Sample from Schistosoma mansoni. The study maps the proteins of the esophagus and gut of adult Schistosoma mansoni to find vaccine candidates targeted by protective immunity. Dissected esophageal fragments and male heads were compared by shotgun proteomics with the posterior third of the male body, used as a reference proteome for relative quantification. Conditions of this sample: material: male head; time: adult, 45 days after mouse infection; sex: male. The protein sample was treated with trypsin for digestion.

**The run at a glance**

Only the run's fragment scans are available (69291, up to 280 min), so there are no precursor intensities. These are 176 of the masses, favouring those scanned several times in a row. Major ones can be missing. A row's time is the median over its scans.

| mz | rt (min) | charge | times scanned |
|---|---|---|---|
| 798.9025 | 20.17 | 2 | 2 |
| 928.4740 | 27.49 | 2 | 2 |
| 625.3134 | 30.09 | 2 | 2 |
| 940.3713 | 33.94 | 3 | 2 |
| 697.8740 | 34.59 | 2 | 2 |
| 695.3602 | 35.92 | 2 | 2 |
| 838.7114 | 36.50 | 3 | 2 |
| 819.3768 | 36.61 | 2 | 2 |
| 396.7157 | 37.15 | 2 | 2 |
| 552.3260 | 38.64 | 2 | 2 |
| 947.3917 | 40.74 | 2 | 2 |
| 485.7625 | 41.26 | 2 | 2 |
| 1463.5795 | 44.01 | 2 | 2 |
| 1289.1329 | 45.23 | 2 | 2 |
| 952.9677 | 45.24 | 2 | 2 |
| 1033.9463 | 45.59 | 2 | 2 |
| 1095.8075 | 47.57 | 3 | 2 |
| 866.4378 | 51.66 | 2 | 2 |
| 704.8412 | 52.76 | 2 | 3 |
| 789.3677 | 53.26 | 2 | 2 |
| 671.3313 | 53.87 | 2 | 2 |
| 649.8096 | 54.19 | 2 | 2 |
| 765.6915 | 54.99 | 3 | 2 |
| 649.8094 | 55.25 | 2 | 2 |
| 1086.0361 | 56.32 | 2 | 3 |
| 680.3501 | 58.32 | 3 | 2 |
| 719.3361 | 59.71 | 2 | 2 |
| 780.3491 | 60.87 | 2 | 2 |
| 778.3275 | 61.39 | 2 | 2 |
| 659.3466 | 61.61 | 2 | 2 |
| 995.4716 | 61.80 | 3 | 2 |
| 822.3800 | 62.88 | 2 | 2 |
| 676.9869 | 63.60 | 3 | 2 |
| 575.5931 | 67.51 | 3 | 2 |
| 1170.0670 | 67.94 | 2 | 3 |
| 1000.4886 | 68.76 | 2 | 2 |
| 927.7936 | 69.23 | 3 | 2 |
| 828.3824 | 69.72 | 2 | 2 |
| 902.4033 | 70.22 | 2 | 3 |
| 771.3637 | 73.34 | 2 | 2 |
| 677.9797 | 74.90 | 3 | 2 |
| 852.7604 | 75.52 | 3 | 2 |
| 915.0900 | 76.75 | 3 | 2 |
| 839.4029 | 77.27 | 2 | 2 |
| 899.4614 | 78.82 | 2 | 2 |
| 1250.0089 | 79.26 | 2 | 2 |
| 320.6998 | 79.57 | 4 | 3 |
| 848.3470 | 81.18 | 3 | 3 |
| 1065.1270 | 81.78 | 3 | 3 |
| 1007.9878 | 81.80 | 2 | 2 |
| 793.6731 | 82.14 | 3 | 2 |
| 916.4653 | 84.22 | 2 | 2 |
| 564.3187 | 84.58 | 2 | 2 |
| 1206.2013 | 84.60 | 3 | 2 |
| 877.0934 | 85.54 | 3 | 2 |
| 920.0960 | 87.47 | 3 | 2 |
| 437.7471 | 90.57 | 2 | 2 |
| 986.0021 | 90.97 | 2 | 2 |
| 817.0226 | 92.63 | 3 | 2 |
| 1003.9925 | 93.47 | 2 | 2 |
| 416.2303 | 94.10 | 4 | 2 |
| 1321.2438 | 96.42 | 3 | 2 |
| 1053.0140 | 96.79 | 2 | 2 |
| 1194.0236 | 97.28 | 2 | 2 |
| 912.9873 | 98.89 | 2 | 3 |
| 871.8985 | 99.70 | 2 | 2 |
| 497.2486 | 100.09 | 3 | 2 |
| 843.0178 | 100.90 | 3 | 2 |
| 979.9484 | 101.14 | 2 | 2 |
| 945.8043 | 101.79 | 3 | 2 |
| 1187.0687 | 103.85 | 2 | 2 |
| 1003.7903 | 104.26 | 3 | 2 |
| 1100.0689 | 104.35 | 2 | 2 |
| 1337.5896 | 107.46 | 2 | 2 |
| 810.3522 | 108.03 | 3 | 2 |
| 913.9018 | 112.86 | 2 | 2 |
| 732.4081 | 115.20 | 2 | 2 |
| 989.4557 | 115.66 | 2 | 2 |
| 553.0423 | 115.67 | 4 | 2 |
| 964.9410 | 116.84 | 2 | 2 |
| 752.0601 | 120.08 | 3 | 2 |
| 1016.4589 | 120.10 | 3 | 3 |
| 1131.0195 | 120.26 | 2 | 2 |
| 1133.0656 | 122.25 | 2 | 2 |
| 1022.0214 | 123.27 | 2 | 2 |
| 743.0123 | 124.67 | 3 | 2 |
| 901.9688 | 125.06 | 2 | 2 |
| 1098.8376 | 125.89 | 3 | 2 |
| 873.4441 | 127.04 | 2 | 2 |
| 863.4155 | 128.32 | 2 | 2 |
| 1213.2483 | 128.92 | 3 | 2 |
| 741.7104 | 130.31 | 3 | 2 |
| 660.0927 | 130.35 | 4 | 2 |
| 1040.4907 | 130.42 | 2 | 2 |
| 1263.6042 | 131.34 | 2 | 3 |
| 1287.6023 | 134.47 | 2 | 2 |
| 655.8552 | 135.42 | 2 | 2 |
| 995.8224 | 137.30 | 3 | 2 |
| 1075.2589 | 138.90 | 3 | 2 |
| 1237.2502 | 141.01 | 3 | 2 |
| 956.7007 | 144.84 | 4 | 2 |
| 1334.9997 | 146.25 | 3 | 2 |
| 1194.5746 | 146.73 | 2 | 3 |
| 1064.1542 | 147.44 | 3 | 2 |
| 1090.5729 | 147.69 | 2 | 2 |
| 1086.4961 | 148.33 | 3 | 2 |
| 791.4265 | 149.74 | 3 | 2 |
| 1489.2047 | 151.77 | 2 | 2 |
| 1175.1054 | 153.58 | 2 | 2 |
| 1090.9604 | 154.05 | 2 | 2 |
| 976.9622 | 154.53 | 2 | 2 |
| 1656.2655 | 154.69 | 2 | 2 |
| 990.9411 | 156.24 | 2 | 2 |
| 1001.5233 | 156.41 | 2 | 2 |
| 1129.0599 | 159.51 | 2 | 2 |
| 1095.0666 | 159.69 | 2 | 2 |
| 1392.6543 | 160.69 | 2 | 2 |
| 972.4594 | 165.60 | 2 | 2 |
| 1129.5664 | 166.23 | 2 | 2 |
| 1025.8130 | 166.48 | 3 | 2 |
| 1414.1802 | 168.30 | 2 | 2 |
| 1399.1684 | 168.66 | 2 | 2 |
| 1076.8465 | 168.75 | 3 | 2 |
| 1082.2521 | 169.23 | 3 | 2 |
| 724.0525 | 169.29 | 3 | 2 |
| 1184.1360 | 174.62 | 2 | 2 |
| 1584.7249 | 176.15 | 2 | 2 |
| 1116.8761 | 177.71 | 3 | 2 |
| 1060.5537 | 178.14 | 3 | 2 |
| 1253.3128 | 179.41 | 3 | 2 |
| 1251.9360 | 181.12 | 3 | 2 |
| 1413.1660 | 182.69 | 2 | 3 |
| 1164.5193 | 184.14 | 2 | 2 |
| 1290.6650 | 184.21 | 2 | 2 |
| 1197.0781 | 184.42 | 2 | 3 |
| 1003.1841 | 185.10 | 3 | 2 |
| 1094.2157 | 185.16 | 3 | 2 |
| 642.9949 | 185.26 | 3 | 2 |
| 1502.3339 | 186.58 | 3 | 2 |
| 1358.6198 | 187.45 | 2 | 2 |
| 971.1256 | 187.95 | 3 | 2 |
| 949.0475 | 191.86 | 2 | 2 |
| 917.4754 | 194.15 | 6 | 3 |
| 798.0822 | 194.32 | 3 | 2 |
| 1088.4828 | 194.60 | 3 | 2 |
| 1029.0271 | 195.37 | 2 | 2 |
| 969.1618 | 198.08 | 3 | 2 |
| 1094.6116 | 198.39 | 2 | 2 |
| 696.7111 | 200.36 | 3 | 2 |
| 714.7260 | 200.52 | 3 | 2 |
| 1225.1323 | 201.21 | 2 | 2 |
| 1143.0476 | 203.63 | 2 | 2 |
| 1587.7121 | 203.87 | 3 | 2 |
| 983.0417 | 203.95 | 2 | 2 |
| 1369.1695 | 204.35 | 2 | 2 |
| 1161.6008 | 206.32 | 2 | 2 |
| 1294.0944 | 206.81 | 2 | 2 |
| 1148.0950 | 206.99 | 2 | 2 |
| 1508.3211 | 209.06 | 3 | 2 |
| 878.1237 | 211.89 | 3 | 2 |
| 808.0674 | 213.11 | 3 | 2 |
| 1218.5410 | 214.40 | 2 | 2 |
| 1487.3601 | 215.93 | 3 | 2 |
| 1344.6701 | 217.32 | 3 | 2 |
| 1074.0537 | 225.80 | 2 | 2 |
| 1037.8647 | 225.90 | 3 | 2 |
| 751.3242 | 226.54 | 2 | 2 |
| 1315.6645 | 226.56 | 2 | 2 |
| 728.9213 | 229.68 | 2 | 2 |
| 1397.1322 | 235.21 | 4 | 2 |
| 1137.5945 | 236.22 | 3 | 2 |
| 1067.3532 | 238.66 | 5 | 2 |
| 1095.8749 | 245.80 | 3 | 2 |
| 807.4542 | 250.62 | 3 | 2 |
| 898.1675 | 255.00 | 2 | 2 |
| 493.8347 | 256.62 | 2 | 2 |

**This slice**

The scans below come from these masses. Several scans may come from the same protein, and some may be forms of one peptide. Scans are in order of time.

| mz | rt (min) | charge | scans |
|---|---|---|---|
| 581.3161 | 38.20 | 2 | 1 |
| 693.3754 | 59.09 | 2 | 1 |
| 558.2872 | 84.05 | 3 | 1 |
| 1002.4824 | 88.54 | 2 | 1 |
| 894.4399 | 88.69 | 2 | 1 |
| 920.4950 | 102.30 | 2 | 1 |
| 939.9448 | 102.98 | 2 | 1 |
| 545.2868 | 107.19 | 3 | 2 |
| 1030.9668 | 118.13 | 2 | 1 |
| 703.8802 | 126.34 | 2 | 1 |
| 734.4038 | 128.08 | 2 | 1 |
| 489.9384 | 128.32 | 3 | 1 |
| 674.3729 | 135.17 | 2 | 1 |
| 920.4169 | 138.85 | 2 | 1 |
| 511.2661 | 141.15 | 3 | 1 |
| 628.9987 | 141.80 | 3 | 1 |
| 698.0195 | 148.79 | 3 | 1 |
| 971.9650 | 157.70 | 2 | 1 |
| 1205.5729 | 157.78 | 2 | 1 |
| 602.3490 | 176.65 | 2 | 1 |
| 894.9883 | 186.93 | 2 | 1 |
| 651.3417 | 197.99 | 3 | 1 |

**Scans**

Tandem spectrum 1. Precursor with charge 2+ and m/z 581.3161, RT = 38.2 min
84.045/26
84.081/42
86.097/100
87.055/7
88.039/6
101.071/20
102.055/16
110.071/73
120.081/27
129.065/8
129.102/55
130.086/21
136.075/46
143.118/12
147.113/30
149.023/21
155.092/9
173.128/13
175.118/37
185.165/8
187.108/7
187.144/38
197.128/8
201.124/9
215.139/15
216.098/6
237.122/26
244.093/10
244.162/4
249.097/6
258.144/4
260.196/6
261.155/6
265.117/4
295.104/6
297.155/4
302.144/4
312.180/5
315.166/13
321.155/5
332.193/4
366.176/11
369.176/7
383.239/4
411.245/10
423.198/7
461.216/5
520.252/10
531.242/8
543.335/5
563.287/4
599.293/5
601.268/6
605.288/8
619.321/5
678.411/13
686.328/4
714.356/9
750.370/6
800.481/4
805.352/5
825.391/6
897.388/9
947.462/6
Proposed peptide: HQSVFTTTLK
Estimated confidence: strong, 90%
Not ruled out: none close
From: SH2 domain-containing protein (A0A5K4FAP3)
Annotated peaks: {"84.045": "Q-NH3 immonium", "84.081": "K-NH3 immonium", "86.097": "L/I immonium", "101.071": "Q immonium", "110.071": "H immonium", "120.081": "F immonium", "129.102": "y1-H2O", "130.086": "y1-NH3", "147.113": "y1", "249.097": "b2-NH3", "260.196": "y2", "297.155": "internal-QSV-H2O", "315.166": "internal-QSV", "599.293": "b5"}

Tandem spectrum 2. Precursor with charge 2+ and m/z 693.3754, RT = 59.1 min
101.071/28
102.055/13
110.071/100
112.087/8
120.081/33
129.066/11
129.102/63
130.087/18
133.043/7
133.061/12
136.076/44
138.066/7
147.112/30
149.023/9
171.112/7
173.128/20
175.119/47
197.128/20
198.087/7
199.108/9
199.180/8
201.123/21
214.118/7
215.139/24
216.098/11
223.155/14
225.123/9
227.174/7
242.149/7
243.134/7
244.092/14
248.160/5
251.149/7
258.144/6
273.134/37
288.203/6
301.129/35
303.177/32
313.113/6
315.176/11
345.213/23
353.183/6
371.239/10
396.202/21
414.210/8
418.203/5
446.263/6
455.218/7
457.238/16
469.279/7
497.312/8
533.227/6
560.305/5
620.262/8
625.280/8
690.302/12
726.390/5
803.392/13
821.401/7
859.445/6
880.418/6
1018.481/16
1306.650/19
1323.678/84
Proposed peptide: HYLIEAVNTPTK
Estimated confidence: very strong, 99%
Not ruled out: none close
From: SH2 domain-containing protein (A0A5K4FAP3)
Annotated peaks: {"102.055": "E immonium", "110.071": "H immonium", "129.102": "y1-H2O", "130.087": "y1-NH3", "136.076": "Y immonium", "147.112": "y1", "248.160": "y2", "273.134": "a2", "301.129": "b2", "345.213": "y3", "396.202": "b3-H2O", "414.210": "b3", "446.263": "y4", "560.305": "y5", "859.445": "y8"}

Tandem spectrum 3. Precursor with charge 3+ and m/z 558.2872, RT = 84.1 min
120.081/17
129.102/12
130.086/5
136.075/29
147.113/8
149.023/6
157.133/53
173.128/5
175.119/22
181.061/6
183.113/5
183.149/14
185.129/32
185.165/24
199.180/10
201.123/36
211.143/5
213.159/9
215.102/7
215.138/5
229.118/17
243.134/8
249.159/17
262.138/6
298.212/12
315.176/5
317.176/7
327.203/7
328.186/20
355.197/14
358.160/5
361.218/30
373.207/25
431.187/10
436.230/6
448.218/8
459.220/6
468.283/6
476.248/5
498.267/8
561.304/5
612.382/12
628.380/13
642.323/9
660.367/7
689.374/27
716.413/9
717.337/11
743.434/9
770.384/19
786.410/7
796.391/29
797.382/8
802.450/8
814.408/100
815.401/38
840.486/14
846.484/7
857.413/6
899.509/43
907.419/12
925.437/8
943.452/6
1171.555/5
Proposed peptide: not identified

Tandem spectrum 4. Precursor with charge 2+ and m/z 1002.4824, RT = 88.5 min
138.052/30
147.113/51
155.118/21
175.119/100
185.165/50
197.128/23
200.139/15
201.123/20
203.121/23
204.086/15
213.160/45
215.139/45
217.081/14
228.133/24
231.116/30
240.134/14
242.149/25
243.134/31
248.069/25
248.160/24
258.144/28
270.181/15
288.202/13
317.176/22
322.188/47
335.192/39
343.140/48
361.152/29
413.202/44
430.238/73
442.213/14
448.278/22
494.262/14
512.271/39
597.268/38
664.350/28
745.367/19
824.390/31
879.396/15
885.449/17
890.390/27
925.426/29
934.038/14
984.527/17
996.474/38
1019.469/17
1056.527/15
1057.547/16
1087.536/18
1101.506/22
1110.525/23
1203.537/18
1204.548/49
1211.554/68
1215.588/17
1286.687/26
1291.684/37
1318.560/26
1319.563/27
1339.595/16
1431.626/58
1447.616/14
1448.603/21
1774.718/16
Proposed peptide: LVC[Carbamidomethyl]SLGYTNATC[Carbamidomethyl]SEISTK
Estimated confidence: strong, 90%
Not ruled out: none close
From: Pentatricopeptide repeat-containing protein (A0A3Q0KQE9)
Annotated peaks: {"147.113": "y1", "185.165": "a2", "213.160": "b2", "240.134": "internal-SLG-H2O", "248.160": "y2", "258.144": "internal-SLG", "317.176": "y3-H2O", "335.192": "y3", "343.140": "internal-C[Carbamidomethyl]SL-H2O", "361.152": "internal-C[Carbamidomethyl]SL", "442.213": "b4-H2O", "448.278": "y4", "597.268": "y11-H2O(2+)", "664.350": "y6", "824.390": "y7", "925.426": "y8", "996.474": "y9", "1110.525": "y10", "1211.554": "y11", "1431.626": "y13"}

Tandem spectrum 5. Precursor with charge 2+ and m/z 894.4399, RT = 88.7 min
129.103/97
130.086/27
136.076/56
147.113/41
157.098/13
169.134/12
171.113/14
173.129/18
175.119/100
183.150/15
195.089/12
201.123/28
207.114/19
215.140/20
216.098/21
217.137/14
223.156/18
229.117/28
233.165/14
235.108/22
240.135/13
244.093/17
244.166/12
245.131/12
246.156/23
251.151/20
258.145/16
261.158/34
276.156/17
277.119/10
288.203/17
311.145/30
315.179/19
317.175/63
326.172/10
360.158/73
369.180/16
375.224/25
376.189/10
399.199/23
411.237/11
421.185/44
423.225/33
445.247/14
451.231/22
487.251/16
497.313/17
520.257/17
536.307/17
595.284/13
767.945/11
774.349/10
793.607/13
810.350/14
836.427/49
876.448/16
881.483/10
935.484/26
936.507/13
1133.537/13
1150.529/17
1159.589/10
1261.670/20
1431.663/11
Proposed peptide: GVQDLDSHVGSMTTLAR with an M+1 precursor
Estimated confidence: moderate, 65%
Not ruled out: none close
From: SH2 domain-containing protein (A0A5K4FAP3), if the peptide is right
Annotated peaks: {"129.103": "a2", "157.098": "b2", "175.119": "y1", "246.156": "y2", "836.427": "y8", "1159.589": "y11"}

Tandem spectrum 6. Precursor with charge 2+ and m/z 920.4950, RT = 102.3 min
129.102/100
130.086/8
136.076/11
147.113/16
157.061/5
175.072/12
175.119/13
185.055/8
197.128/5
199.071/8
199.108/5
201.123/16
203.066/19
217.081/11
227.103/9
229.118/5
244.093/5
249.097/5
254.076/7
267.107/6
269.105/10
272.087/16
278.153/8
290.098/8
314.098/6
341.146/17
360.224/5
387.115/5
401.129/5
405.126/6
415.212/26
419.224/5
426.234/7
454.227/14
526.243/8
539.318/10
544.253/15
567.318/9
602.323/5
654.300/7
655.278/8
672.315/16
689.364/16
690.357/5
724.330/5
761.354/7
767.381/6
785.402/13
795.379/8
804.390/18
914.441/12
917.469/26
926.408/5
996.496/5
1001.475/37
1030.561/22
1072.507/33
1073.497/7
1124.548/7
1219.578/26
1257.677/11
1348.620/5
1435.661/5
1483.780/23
Proposed peptide: DLKPENLLLDSNQNVK
Estimated confidence: very strong, 99%
Not ruled out: none close
From: non-specific serine/threonine protein kinase (A0A3G6V9T0)
Annotated peaks: {"129.102": "y1-H2O", "130.086": "y1-NH3", "147.113": "y1", "201.123": "a2", "229.118": "b2", "341.146": "internal-PEN", "360.224": "y3", "454.227": "internal-PENL", "567.318": "b10-H2O(2+)", "602.323": "y5", "689.364": "y6", "804.390": "y7", "917.469": "y8", "1030.561": "y9", "1257.677": "y11", "1483.780": "y13"}

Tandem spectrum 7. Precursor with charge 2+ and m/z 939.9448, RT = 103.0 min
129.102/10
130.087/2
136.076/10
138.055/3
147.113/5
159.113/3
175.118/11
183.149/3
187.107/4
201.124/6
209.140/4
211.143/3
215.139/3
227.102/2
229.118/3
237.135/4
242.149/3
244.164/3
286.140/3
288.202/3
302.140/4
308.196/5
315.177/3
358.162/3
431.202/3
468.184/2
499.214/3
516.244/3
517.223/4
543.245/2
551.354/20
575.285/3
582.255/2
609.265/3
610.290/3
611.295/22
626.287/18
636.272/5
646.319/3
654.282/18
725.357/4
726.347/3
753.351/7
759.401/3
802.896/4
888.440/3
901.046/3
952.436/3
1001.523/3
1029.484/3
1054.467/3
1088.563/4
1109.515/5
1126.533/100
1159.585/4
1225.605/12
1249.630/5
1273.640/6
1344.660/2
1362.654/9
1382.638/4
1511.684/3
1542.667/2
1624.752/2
Proposed peptide: SVDSQHVPGFVDYC[Carbamidomethyl]LR
Estimated confidence: very strong, 99%
Not ruled out: none close
From: Pentatricopeptide repeat-containing protein (A0A3Q0KQE9)
Annotated peaks: {"136.076": "Y immonium", "159.113": "a2", "175.118": "y1", "187.107": "b2", "209.140": "internal-HV-CO", "237.135": "internal-HV", "288.202": "y2", "431.202": "y3-NH3", "468.184": "internal-DSQH", "499.214": "b5-H2O", "516.244": "internal-PGFVD", "517.223": "b5", "611.295": "y4", "626.287": "b12-NH3(2+)", "636.272": "b6-H2O", "654.282": "b6", "725.357": "a7", "753.351": "b7", "1029.484": "y8", "1109.515": "y9-NH3", "1126.533": "y9", "1225.605": "y10", "1344.660": "y11-H2O", "1362.654": "y11"}

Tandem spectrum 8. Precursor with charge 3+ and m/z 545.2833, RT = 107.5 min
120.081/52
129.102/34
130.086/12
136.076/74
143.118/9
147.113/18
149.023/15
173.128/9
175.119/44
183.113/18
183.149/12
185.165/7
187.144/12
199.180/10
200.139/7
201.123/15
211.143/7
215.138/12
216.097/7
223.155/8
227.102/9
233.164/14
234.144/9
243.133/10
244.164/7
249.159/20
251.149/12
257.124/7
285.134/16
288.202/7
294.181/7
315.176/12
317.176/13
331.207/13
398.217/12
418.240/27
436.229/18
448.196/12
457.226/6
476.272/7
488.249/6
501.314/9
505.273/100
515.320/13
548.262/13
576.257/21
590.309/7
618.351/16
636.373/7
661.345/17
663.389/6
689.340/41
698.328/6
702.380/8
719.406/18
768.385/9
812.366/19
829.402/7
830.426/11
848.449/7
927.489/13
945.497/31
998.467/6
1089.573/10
Proposed peptide: AGYFHLPETLSSGVR
Estimated confidence: very strong, 99%
Not ruled out: none close
From: non-specific serine/threonine protein kinase (A0A3G6V9T0)
Annotated peaks: {"120.081": "F immonium", "136.076": "Y immonium", "173.128": "internal-LS-CO", "175.119": "y1", "183.113": "internal-LS-H2O", "183.149": "internal-LP-CO", "187.144": "internal-TL-CO", "201.123": "internal-LS", "211.143": "internal-LP", "215.138": "internal-TL", "223.155": "internal-HL-CO", "227.102": "internal-PE", "251.149": "internal-HL", "285.134": "internal-FH", "331.207": "y3", "398.217": "internal-FHL", "418.240": "y4", "448.196": "internal-YFH", "488.249": "y5-NH3", "505.273": "y5", "548.262": "a5", "576.257": "b5", "618.351": "y6", "661.345": "a6", "689.340": "b6", "702.380": "y7-NH3", "719.406": "y7", "768.385": "b7-H2O", "830.426": "y8-H2O", "848.449": "y8", "927.489": "y9-H2O", "945.497": "y9", "998.467": "b9-H2O"}

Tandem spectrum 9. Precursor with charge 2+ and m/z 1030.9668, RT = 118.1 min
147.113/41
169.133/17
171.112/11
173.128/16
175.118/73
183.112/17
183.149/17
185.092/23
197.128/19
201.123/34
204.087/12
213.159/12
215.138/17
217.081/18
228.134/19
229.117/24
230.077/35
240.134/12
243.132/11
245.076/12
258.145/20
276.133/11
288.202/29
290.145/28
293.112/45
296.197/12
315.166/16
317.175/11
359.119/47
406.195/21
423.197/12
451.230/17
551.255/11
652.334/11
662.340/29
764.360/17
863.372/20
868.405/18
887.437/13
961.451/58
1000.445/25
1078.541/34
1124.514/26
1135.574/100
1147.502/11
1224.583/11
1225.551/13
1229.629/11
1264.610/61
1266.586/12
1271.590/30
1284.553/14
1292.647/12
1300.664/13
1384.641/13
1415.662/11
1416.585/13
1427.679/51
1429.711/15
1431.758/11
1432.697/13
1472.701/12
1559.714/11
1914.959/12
Proposed peptide: NDEFQYEGPLSENVTYR
Estimated confidence: very strong, 99%
Not ruled out: none close
From: PDZ domain-containing protein (A0A5K4F5C9)
Annotated peaks: {"175.118": "y1", "230.077": "b2", "315.166": "internal-NVT", "359.119": "b3", "652.334": "y5", "764.360": "y6-NH3", "868.405": "y7", "1078.541": "y9", "1135.574": "y10", "1264.610": "y11", "1427.679": "y12"}

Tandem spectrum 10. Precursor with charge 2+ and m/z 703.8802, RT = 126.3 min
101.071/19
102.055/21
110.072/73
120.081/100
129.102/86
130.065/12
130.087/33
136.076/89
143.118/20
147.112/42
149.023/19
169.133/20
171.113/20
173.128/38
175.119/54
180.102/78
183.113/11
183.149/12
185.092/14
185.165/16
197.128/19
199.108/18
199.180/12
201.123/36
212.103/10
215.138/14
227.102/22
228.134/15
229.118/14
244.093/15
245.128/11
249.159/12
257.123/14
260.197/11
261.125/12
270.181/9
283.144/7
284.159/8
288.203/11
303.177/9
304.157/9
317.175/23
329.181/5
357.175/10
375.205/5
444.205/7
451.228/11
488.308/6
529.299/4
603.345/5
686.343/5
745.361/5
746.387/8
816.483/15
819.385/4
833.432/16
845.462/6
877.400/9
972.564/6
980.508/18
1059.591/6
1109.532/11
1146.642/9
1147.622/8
Proposed peptide: LM[Oxidation]SSGVSLQDLLK
Estimated confidence: strong, 90%
Not ruled out: none close
From: Pentatricopeptide repeat-containing protein (A0A3Q0KQE9)
Annotated peaks: {"101.071": "Q immonium", "129.102": "y1-H2O", "130.087": "y1-NH3", "147.112": "y1", "197.128": "b2-CH4SO", "260.197": "y2", "261.125": "b2", "284.159": "b3-CH4SO", "488.308": "y4", "816.483": "y7", "972.564": "y9", "1059.591": "y10", "1146.642": "y11"}

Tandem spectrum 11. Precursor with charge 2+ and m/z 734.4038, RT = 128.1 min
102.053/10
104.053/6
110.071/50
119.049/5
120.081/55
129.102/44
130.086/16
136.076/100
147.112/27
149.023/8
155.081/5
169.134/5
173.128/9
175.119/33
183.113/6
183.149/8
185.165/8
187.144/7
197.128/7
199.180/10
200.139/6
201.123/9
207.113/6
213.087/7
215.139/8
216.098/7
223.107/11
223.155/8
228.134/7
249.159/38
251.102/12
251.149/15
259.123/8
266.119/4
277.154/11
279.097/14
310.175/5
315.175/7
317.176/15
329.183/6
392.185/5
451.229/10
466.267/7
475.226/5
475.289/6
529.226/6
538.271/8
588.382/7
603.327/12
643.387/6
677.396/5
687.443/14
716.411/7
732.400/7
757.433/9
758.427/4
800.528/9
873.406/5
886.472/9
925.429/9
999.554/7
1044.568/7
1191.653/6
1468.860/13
Proposed peptide: YIFSQILHGYVK
Estimated confidence: very strong, 99%
Not ruled out: none close
From: Pentatricopeptide repeat-containing protein (A0A3Q0KQE9)
Annotated peaks: {"110.071": "H immonium", "120.081": "F immonium", "129.102": "y1-H2O", "130.086": "y1-NH3", "136.076": "Y immonium", "147.112": "y1", "216.098": "internal-SQ", "223.155": "internal-LH-CO", "249.159": "a2", "251.149": "internal-LH", "277.154": "b2", "329.183": "internal-SQI", "466.267": "y4", "603.327": "y5", "716.411": "y6", "1191.653": "y10"}

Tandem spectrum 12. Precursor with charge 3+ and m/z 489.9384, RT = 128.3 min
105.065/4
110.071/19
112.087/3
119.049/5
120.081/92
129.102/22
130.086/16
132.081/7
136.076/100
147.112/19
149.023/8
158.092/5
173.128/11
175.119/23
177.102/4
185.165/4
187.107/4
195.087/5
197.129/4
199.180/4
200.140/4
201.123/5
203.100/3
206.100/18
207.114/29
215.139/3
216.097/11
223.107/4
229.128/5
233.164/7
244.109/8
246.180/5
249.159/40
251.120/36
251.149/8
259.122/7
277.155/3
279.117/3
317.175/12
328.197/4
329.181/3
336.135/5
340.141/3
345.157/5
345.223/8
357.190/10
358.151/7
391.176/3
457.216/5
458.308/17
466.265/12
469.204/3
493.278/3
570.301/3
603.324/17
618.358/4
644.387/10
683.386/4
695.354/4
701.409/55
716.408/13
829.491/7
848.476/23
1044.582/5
The same neutral mass as scan 11, in a different charge state and at about the same time. Shared peaks include scan 11's b2, y1, y4, y5 and y6.
Proposed peptide: YIFSQILHGYVK
Estimated confidence: very strong, 99%
Not ruled out: none close
From: Pentatricopeptide repeat-containing protein (A0A3Q0KQE9)
Annotated peaks: {"110.071": "H immonium", "120.081": "F immonium", "129.102": "y1-H2O", "130.086": "y1-NH3", "136.076": "Y immonium", "147.112": "y1", "195.087": "internal-HG", "216.097": "internal-SQ", "246.180": "y2", "249.159": "a2", "251.149": "internal-LH", "277.155": "b2", "329.181": "internal-SQI", "358.151": "internal-HGY", "457.216": "internal-HGYV", "466.265": "y4", "603.324": "y5", "716.408": "y6", "829.491": "y7", "1044.582": "y9"}
Further peaks fit a co-eluting peptide: MFGWLVAR (2+), giving y1 175.119, b2 279.117, b3 336.135, y3 345.223, y4 458.308, y5 644.387, y6 701.409, y7 848.476

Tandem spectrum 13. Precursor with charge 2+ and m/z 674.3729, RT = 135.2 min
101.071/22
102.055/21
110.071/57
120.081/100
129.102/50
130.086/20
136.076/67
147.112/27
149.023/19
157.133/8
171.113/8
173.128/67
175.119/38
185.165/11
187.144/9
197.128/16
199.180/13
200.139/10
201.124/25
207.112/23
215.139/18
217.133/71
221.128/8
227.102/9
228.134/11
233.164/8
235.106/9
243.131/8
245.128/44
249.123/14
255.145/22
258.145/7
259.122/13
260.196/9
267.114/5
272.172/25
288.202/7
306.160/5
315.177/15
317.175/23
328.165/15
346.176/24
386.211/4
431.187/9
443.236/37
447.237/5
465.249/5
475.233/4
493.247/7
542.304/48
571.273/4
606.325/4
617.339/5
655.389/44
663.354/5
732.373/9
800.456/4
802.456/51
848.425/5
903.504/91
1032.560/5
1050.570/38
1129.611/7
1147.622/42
Proposed peptide: TVPFTFLVGNPR
Estimated confidence: very strong, 99%
Not ruled out: none close
From: Pentatricopeptide repeat-containing protein (A0A3Q0KQE9)
Annotated peaks: {"120.081": "F immonium", "173.128": "a2", "175.119": "y1", "197.128": "internal-VP", "201.124": "b2", "217.133": "internal-PF-CO", "221.128": "internal-FT-CO", "245.128": "internal-PF", "249.123": "internal-FT", "255.145": "y2-NH3", "272.172": "y2", "328.165": "internal-PFT-H2O", "346.176": "internal-PFT", "386.211": "y3", "443.236": "y4", "493.247": "internal-PFTF", "542.304": "y5", "606.325": "internal-PFTFL", "655.389": "y6", "802.456": "y7", "903.504": "y8", "1032.560": "y9-H2O", "1050.570": "y9", "1129.611": "y10-H2O", "1147.622": "y10"}

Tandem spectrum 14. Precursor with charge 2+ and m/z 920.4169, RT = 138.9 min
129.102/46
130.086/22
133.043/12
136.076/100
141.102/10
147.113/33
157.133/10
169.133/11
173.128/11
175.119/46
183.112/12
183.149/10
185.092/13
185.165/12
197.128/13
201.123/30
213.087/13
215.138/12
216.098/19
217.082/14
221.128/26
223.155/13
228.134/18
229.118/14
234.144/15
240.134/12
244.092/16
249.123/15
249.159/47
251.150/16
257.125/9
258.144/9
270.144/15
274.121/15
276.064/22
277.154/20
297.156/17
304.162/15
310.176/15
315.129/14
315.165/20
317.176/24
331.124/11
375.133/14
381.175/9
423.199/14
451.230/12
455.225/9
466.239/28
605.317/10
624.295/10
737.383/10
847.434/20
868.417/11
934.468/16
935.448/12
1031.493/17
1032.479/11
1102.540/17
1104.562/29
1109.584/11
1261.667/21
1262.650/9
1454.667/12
Proposed peptide: YLSENMAYMLNEAYK
Estimated confidence: very strong, 99%
Not ruled out: none close
From: Phospholipase B-like (A0A5K4F1M4)
Annotated peaks: {"129.102": "y1-H2O", "130.086": "y1-NH3", "136.076": "Y immonium", "147.113": "y1", "249.159": "a2", "277.154": "b2", "310.176": "y2", "315.129": "internal-NEA", "331.124": "internal-SEN", "375.133": "internal-ENM", "624.295": "y5", "737.383": "y6", "868.417": "y7", "1031.493": "y8", "1102.540": "y9"}

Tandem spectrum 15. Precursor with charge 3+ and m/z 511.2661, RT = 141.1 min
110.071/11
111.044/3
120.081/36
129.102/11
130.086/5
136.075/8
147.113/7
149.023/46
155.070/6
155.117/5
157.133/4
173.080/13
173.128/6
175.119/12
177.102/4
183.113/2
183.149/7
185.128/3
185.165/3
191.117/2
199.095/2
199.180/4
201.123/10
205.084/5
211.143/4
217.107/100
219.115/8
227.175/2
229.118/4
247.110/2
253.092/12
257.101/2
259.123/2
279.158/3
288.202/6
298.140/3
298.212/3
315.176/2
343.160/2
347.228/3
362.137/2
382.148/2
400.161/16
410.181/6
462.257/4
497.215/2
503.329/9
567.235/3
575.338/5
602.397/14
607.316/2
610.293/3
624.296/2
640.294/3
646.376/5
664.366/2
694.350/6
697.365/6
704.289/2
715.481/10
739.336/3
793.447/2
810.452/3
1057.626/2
Proposed peptide: DHFPLEFAIDTVK
Estimated confidence: very strong, 99%
Not ruled out: none close
From: Pentatricopeptide repeat-containing protein (A0A3Q0KQE9)
Annotated peaks: {"110.071": "H immonium", "120.081": "F immonium", "129.102": "y1-H2O", "130.086": "y1-NH3", "147.113": "y1", "253.092": "b2", "315.176": "y6-NH3(2+)", "347.228": "y3", "382.148": "b3-H2O", "400.161": "b3", "462.257": "y4", "497.215": "b4", "575.338": "y5", "610.293": "b5", "646.376": "y6", "739.336": "b6", "793.447": "y7"}
Further peaks fit a co-eluting peptide: M[Oxidation]VDINDLLVSLKR (3+), giving y1 175.119, b2 247.110, b3 362.137, y4 503.329, y5 602.397, b6 704.289, y6 715.481

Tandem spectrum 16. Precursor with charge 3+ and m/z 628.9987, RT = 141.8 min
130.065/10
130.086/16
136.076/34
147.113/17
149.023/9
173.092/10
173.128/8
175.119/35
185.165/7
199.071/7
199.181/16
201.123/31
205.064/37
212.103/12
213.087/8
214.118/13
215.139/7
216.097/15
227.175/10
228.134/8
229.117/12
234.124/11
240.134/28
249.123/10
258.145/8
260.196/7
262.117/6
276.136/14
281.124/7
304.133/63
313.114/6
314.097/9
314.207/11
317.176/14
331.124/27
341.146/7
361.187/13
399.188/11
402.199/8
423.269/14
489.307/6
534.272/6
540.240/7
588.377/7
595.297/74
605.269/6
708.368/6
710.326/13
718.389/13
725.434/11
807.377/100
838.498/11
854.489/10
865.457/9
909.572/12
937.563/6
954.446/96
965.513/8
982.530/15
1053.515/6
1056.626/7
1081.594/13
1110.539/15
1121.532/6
Proposed peptide: TNDIVNFVQEHVQTLK
Estimated confidence: very strong, 99%
Not ruled out: none close
From: PDZ domain-containing protein (A0A5K4F5C9)
Annotated peaks: {"130.086": "y1-NH3", "147.113": "y1", "199.071": "b2-NH3", "216.097": "b2", "260.196": "y2", "313.114": "b3-H2O", "314.097": "b3-NH3", "331.124": "b3", "489.307": "y4", "588.377": "y5", "725.434": "y6", "965.513": "y8-NH3", "982.530": "y8", "1081.594": "y9"}

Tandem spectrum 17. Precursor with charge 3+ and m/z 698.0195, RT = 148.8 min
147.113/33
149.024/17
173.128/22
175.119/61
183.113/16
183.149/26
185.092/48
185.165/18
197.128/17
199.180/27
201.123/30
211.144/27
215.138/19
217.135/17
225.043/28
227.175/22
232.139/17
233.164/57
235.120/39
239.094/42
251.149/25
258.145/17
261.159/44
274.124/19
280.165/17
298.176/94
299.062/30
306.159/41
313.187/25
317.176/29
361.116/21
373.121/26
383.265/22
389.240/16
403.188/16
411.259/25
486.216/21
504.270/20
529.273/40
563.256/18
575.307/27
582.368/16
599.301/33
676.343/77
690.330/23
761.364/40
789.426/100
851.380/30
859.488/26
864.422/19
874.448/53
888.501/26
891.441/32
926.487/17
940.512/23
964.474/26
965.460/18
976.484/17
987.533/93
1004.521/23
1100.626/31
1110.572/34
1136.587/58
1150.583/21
Proposed peptide: HPWFSVDLPSHLFPQER
Estimated confidence: strong, 90%
Not ruled out: none close
From: non-specific serine/threonine protein kinase (A0A3G6V9T0)
Annotated peaks: {"175.119": "y1", "235.120": "b2", "280.165": "internal-LPS-H2O", "298.176": "internal-LPS", "403.188": "b3-H2O", "529.273": "y4", "676.343": "y5", "789.426": "y6", "851.380": "b7-H2O", "926.487": "y7", "964.474": "b8-H2O", "1110.572": "y9"}

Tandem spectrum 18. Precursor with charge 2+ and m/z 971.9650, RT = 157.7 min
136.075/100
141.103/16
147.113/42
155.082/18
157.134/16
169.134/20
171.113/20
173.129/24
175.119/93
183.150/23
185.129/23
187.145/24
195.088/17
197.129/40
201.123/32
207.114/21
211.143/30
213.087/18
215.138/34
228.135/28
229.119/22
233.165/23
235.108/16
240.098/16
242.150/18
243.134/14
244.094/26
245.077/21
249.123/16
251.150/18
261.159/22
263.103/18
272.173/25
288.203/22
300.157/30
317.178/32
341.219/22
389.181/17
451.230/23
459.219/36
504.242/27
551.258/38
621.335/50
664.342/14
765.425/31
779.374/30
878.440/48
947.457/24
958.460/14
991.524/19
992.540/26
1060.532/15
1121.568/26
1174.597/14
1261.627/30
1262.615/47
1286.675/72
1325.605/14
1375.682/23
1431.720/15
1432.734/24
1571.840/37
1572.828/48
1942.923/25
Proposed peptide: IADFGLSNIM[Oxidation]QDGEFLR with an M+1 precursor
Estimated confidence: weak, 50%
Not ruled out: IADFGLSN[Deamidated]IM[Oxidation]QDGEFLR [very weak, 15%]
Deamidation and a 13C precursor both add about 1 Da.
From: non-specific serine/threonine protein kinase (A0A3G6V9T0), if the peptide is right
Annotated peaks under the best match: {"157.134": "a2", "175.119": "y1", "185.129": "b2", "288.203": "y2", "300.157": "b3", "504.242": "b5", "621.335": "y5", "947.457": "y8-CH4SO", "1060.532": "b10-H2O", "1325.605": "y11", "1431.720": "y13-CH4SO", "1432.734": "y13-CH4SO isotope"}

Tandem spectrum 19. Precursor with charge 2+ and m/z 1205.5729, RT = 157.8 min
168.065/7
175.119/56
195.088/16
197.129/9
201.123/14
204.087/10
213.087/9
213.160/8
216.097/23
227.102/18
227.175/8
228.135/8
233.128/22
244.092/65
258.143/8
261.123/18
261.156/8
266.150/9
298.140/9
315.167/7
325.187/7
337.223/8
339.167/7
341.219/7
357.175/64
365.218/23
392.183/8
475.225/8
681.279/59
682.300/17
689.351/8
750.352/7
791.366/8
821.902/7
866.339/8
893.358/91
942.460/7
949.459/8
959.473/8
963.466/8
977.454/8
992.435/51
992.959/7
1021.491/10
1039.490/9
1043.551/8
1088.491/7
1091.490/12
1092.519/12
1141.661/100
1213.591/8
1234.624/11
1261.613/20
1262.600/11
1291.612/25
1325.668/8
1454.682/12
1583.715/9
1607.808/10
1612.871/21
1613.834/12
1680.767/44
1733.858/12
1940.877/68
Proposed peptide: NEILPYPEYSLVVPDSC[Carbamidomethyl]C[Carbamidomethyl]VR
Estimated confidence: very strong, 99%
Not ruled out: none close
From: Tetraspanin (A0A3Q0KCI4)
Annotated peaks: {"175.119": "y1", "197.129": "internal-VP", "201.123": "internal-SL", "213.087": "internal-PD", "213.160": "internal-LV", "216.097": "a2", "227.102": "internal-PE", "227.175": "internal-IL", "233.128": "internal-PY-CO", "244.092": "b2", "261.123": "internal-PY", "339.167": "b3-H2O", "357.175": "b3", "681.279": "y5", "689.351": "internal-PEYSLV", "893.358": "y7", "992.435": "y8", "1091.490": "y9", "1291.612": "y11", "1454.682": "y12", "1583.715": "y13", "1680.767": "y14", "1940.877": "y16"}

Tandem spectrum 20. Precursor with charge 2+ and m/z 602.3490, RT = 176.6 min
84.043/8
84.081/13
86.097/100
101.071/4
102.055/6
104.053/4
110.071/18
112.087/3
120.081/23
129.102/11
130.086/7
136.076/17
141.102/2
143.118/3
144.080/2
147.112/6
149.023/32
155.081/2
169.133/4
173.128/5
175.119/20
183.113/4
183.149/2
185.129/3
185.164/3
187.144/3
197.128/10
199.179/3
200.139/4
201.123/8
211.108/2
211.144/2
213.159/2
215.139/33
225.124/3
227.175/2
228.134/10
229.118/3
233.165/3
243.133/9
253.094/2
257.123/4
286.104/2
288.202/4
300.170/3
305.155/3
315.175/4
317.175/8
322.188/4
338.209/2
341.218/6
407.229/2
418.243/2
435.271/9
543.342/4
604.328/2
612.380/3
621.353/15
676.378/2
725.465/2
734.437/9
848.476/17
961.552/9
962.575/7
Proposed peptide: EILNLWLFR
Estimated confidence: very strong, 99%
Not ruled out: none close
From: non-specific serine/threonine protein kinase (A0A3G6V9T0)
Annotated peaks: {"86.097": "L/I immonium", "102.055": "a1", "112.087": "R-NH3 immonium", "120.081": "F immonium", "175.119": "y1", "199.179": "internal-IL-CO", "200.139": "internal-LN-CO", "215.139": "a2", "225.124": "b2-H2O", "227.175": "internal-IL", "228.134": "internal-LN", "243.133": "b2", "300.170": "internal-LW", "305.155": "y2-NH3", "322.188": "y2", "338.209": "b3-H2O", "341.218": "internal-ILN", "418.243": "y3-NH3", "435.271": "y3", "604.328": "y4-NH3", "621.353": "y4", "734.437": "y5", "848.476": "y6", "961.552": "y7"}

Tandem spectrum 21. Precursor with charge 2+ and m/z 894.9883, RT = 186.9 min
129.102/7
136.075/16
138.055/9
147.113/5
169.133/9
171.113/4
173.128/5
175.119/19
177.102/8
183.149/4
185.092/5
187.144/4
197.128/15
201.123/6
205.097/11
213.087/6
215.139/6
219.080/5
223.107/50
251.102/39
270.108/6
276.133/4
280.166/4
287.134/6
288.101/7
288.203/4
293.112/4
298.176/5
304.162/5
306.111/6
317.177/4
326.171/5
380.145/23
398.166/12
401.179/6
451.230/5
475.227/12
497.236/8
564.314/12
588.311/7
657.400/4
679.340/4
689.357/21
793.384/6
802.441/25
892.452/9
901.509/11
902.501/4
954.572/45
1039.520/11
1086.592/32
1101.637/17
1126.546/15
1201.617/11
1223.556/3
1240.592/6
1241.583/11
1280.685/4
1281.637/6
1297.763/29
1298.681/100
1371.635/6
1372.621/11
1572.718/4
Proposed peptide: GFASEPVFPSLAALINR
Estimated confidence: strong, 90%
Not ruled out: none close
From: SH2 domain-containing protein (A0A5K4FAP3)
Annotated peaks: {"175.119": "y1", "177.102": "a2", "205.097": "b2", "276.133": "b3", "657.400": "y6", "954.572": "y9", "1101.637": "y10", "1297.763": "y12"}

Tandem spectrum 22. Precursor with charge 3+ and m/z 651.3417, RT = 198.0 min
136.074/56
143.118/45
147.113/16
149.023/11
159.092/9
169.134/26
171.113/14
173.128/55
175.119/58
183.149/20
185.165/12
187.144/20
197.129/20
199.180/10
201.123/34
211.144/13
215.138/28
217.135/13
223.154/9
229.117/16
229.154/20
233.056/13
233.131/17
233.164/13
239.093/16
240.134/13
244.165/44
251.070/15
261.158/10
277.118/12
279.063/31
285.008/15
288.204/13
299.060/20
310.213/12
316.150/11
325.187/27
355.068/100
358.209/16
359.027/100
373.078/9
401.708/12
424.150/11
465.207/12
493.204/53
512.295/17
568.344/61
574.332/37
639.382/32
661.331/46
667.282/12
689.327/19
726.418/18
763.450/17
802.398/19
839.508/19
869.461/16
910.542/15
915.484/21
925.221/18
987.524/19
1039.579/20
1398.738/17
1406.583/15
Proposed peptide: MLFM[Oxidation]QVFEALTLSHLR
Estimated confidence: moderate, 75%
Not ruled out: M[Oxidation]LFMQVFEALTLSHLR [very weak, 15%]
Same sequence; the site is what is uncertain.
From: Pentatricopeptide repeat-containing protein (A0A3Q0KQE9)
Annotated peaks under the best match: {"175.119": "y1", "217.135": "a2", "288.204": "y2", "512.295": "y4", "667.282": "b5", "726.418": "y6", "839.508": "y7", "910.542": "y8", "1039.579": "y9"}

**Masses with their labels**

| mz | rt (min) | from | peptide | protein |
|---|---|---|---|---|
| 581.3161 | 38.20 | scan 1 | HQSVFTTTLK | SH2 domain-containing protein (A0A5K4FAP3) |
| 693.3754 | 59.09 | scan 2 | HYLIEAVNTPTK | SH2 domain-containing protein (A0A5K4FAP3) |
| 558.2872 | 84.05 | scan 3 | not assigned | - |
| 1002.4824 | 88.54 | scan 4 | LVC[Carbamidomethyl]SLGYTNATC[Carbamidomethyl]SEISTK | Pentatricopeptide repeat-containing protein (A0A3Q0KQE9) |
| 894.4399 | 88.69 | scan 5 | GVQDLDSHVGSMTTLAR with an M+1 precursor (uncertain) | SH2 domain-containing protein (A0A5K4FAP3), if the peptide is right |
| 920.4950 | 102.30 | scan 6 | DLKPENLLLDSNQNVK | non-specific serine/threonine protein kinase (A0A3G6V9T0) |
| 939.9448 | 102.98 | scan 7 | SVDSQHVPGFVDYC[Carbamidomethyl]LR | Pentatricopeptide repeat-containing protein (A0A3Q0KQE9) |
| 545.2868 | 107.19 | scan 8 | AGYFHLPETLSSGVR | non-specific serine/threonine protein kinase (A0A3G6V9T0) |
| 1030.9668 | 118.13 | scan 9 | NDEFQYEGPLSENVTYR | PDZ domain-containing protein (A0A5K4F5C9) |
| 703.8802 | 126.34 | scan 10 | LM[Oxidation]SSGVSLQDLLK | Pentatricopeptide repeat-containing protein (A0A3Q0KQE9) |
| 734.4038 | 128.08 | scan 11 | YIFSQILHGYVK | Pentatricopeptide repeat-containing protein (A0A3Q0KQE9) |
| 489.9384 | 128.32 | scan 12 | YIFSQILHGYVK | Pentatricopeptide repeat-containing protein (A0A3Q0KQE9) |
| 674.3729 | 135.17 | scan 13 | TVPFTFLVGNPR | Pentatricopeptide repeat-containing protein (A0A3Q0KQE9) |
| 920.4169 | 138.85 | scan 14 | YLSENMAYMLNEAYK | Phospholipase B-like (A0A5K4F1M4) |
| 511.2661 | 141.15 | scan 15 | DHFPLEFAIDTVK | Pentatricopeptide repeat-containing protein (A0A3Q0KQE9) |
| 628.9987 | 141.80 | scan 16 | TNDIVNFVQEHVQTLK | PDZ domain-containing protein (A0A5K4F5C9) |
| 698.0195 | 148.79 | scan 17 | HPWFSVDLPSHLFPQER | non-specific serine/threonine protein kinase (A0A3G6V9T0) |
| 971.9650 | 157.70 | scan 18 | IADFGLSNIM[Oxidation]QDGEFLR with an M+1 precursor (only a guess) | non-specific serine/threonine protein kinase (A0A3G6V9T0), if the peptide is right |
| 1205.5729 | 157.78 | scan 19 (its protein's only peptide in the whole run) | NEILPYPEYSLVVPDSC[Carbamidomethyl]C[Carbamidomethyl]VR | Tetraspanin (A0A3Q0KCI4) (rests on one peptide) |
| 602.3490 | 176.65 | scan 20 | EILNLWLFR | non-specific serine/threonine protein kinase (A0A3G6V9T0) |
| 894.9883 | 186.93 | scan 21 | GFASEPVFPSLAALINR | SH2 domain-containing protein (A0A5K4FAP3) |
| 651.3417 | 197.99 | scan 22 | MLFM[Oxidation]QVFEALTLSHLR (site uncertain) | Pentatricopeptide repeat-containing protein (A0A3Q0KQE9) |

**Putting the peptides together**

- Scans 1, 2 and 21: 3 peptides of SH2 domain-containing protein (A0A5K4FAP3). These scans cover residues 940-949, 1720-1731 and 1737-1753 of its 2024 residues. Scan 5 may belong here too.
- Scans 4, 7, 10, 11, 12, 13, 15 and 22: 7 peptides of Pentatricopeptide repeat-containing protein (A0A3Q0KQE9). These scans cover residues 172-183, 262-279, 285-297, 416-428, 533-548, 816-827 and 844-859 of its 932 residues.
- Scans 6, 8, 17 and 20: 4 peptides of non-specific serine/threonine protein kinase (A0A3G6V9T0). These scans cover residues 68-76, 143-158, 232-246 and 269-285 of its 651 residues. Scan 18 may belong here too.
- Scans 9 and 16: 2 peptides of PDZ domain-containing protein (A0A5K4F5C9). These scans cover residues 207-223 and 245-260 of its 709 residues.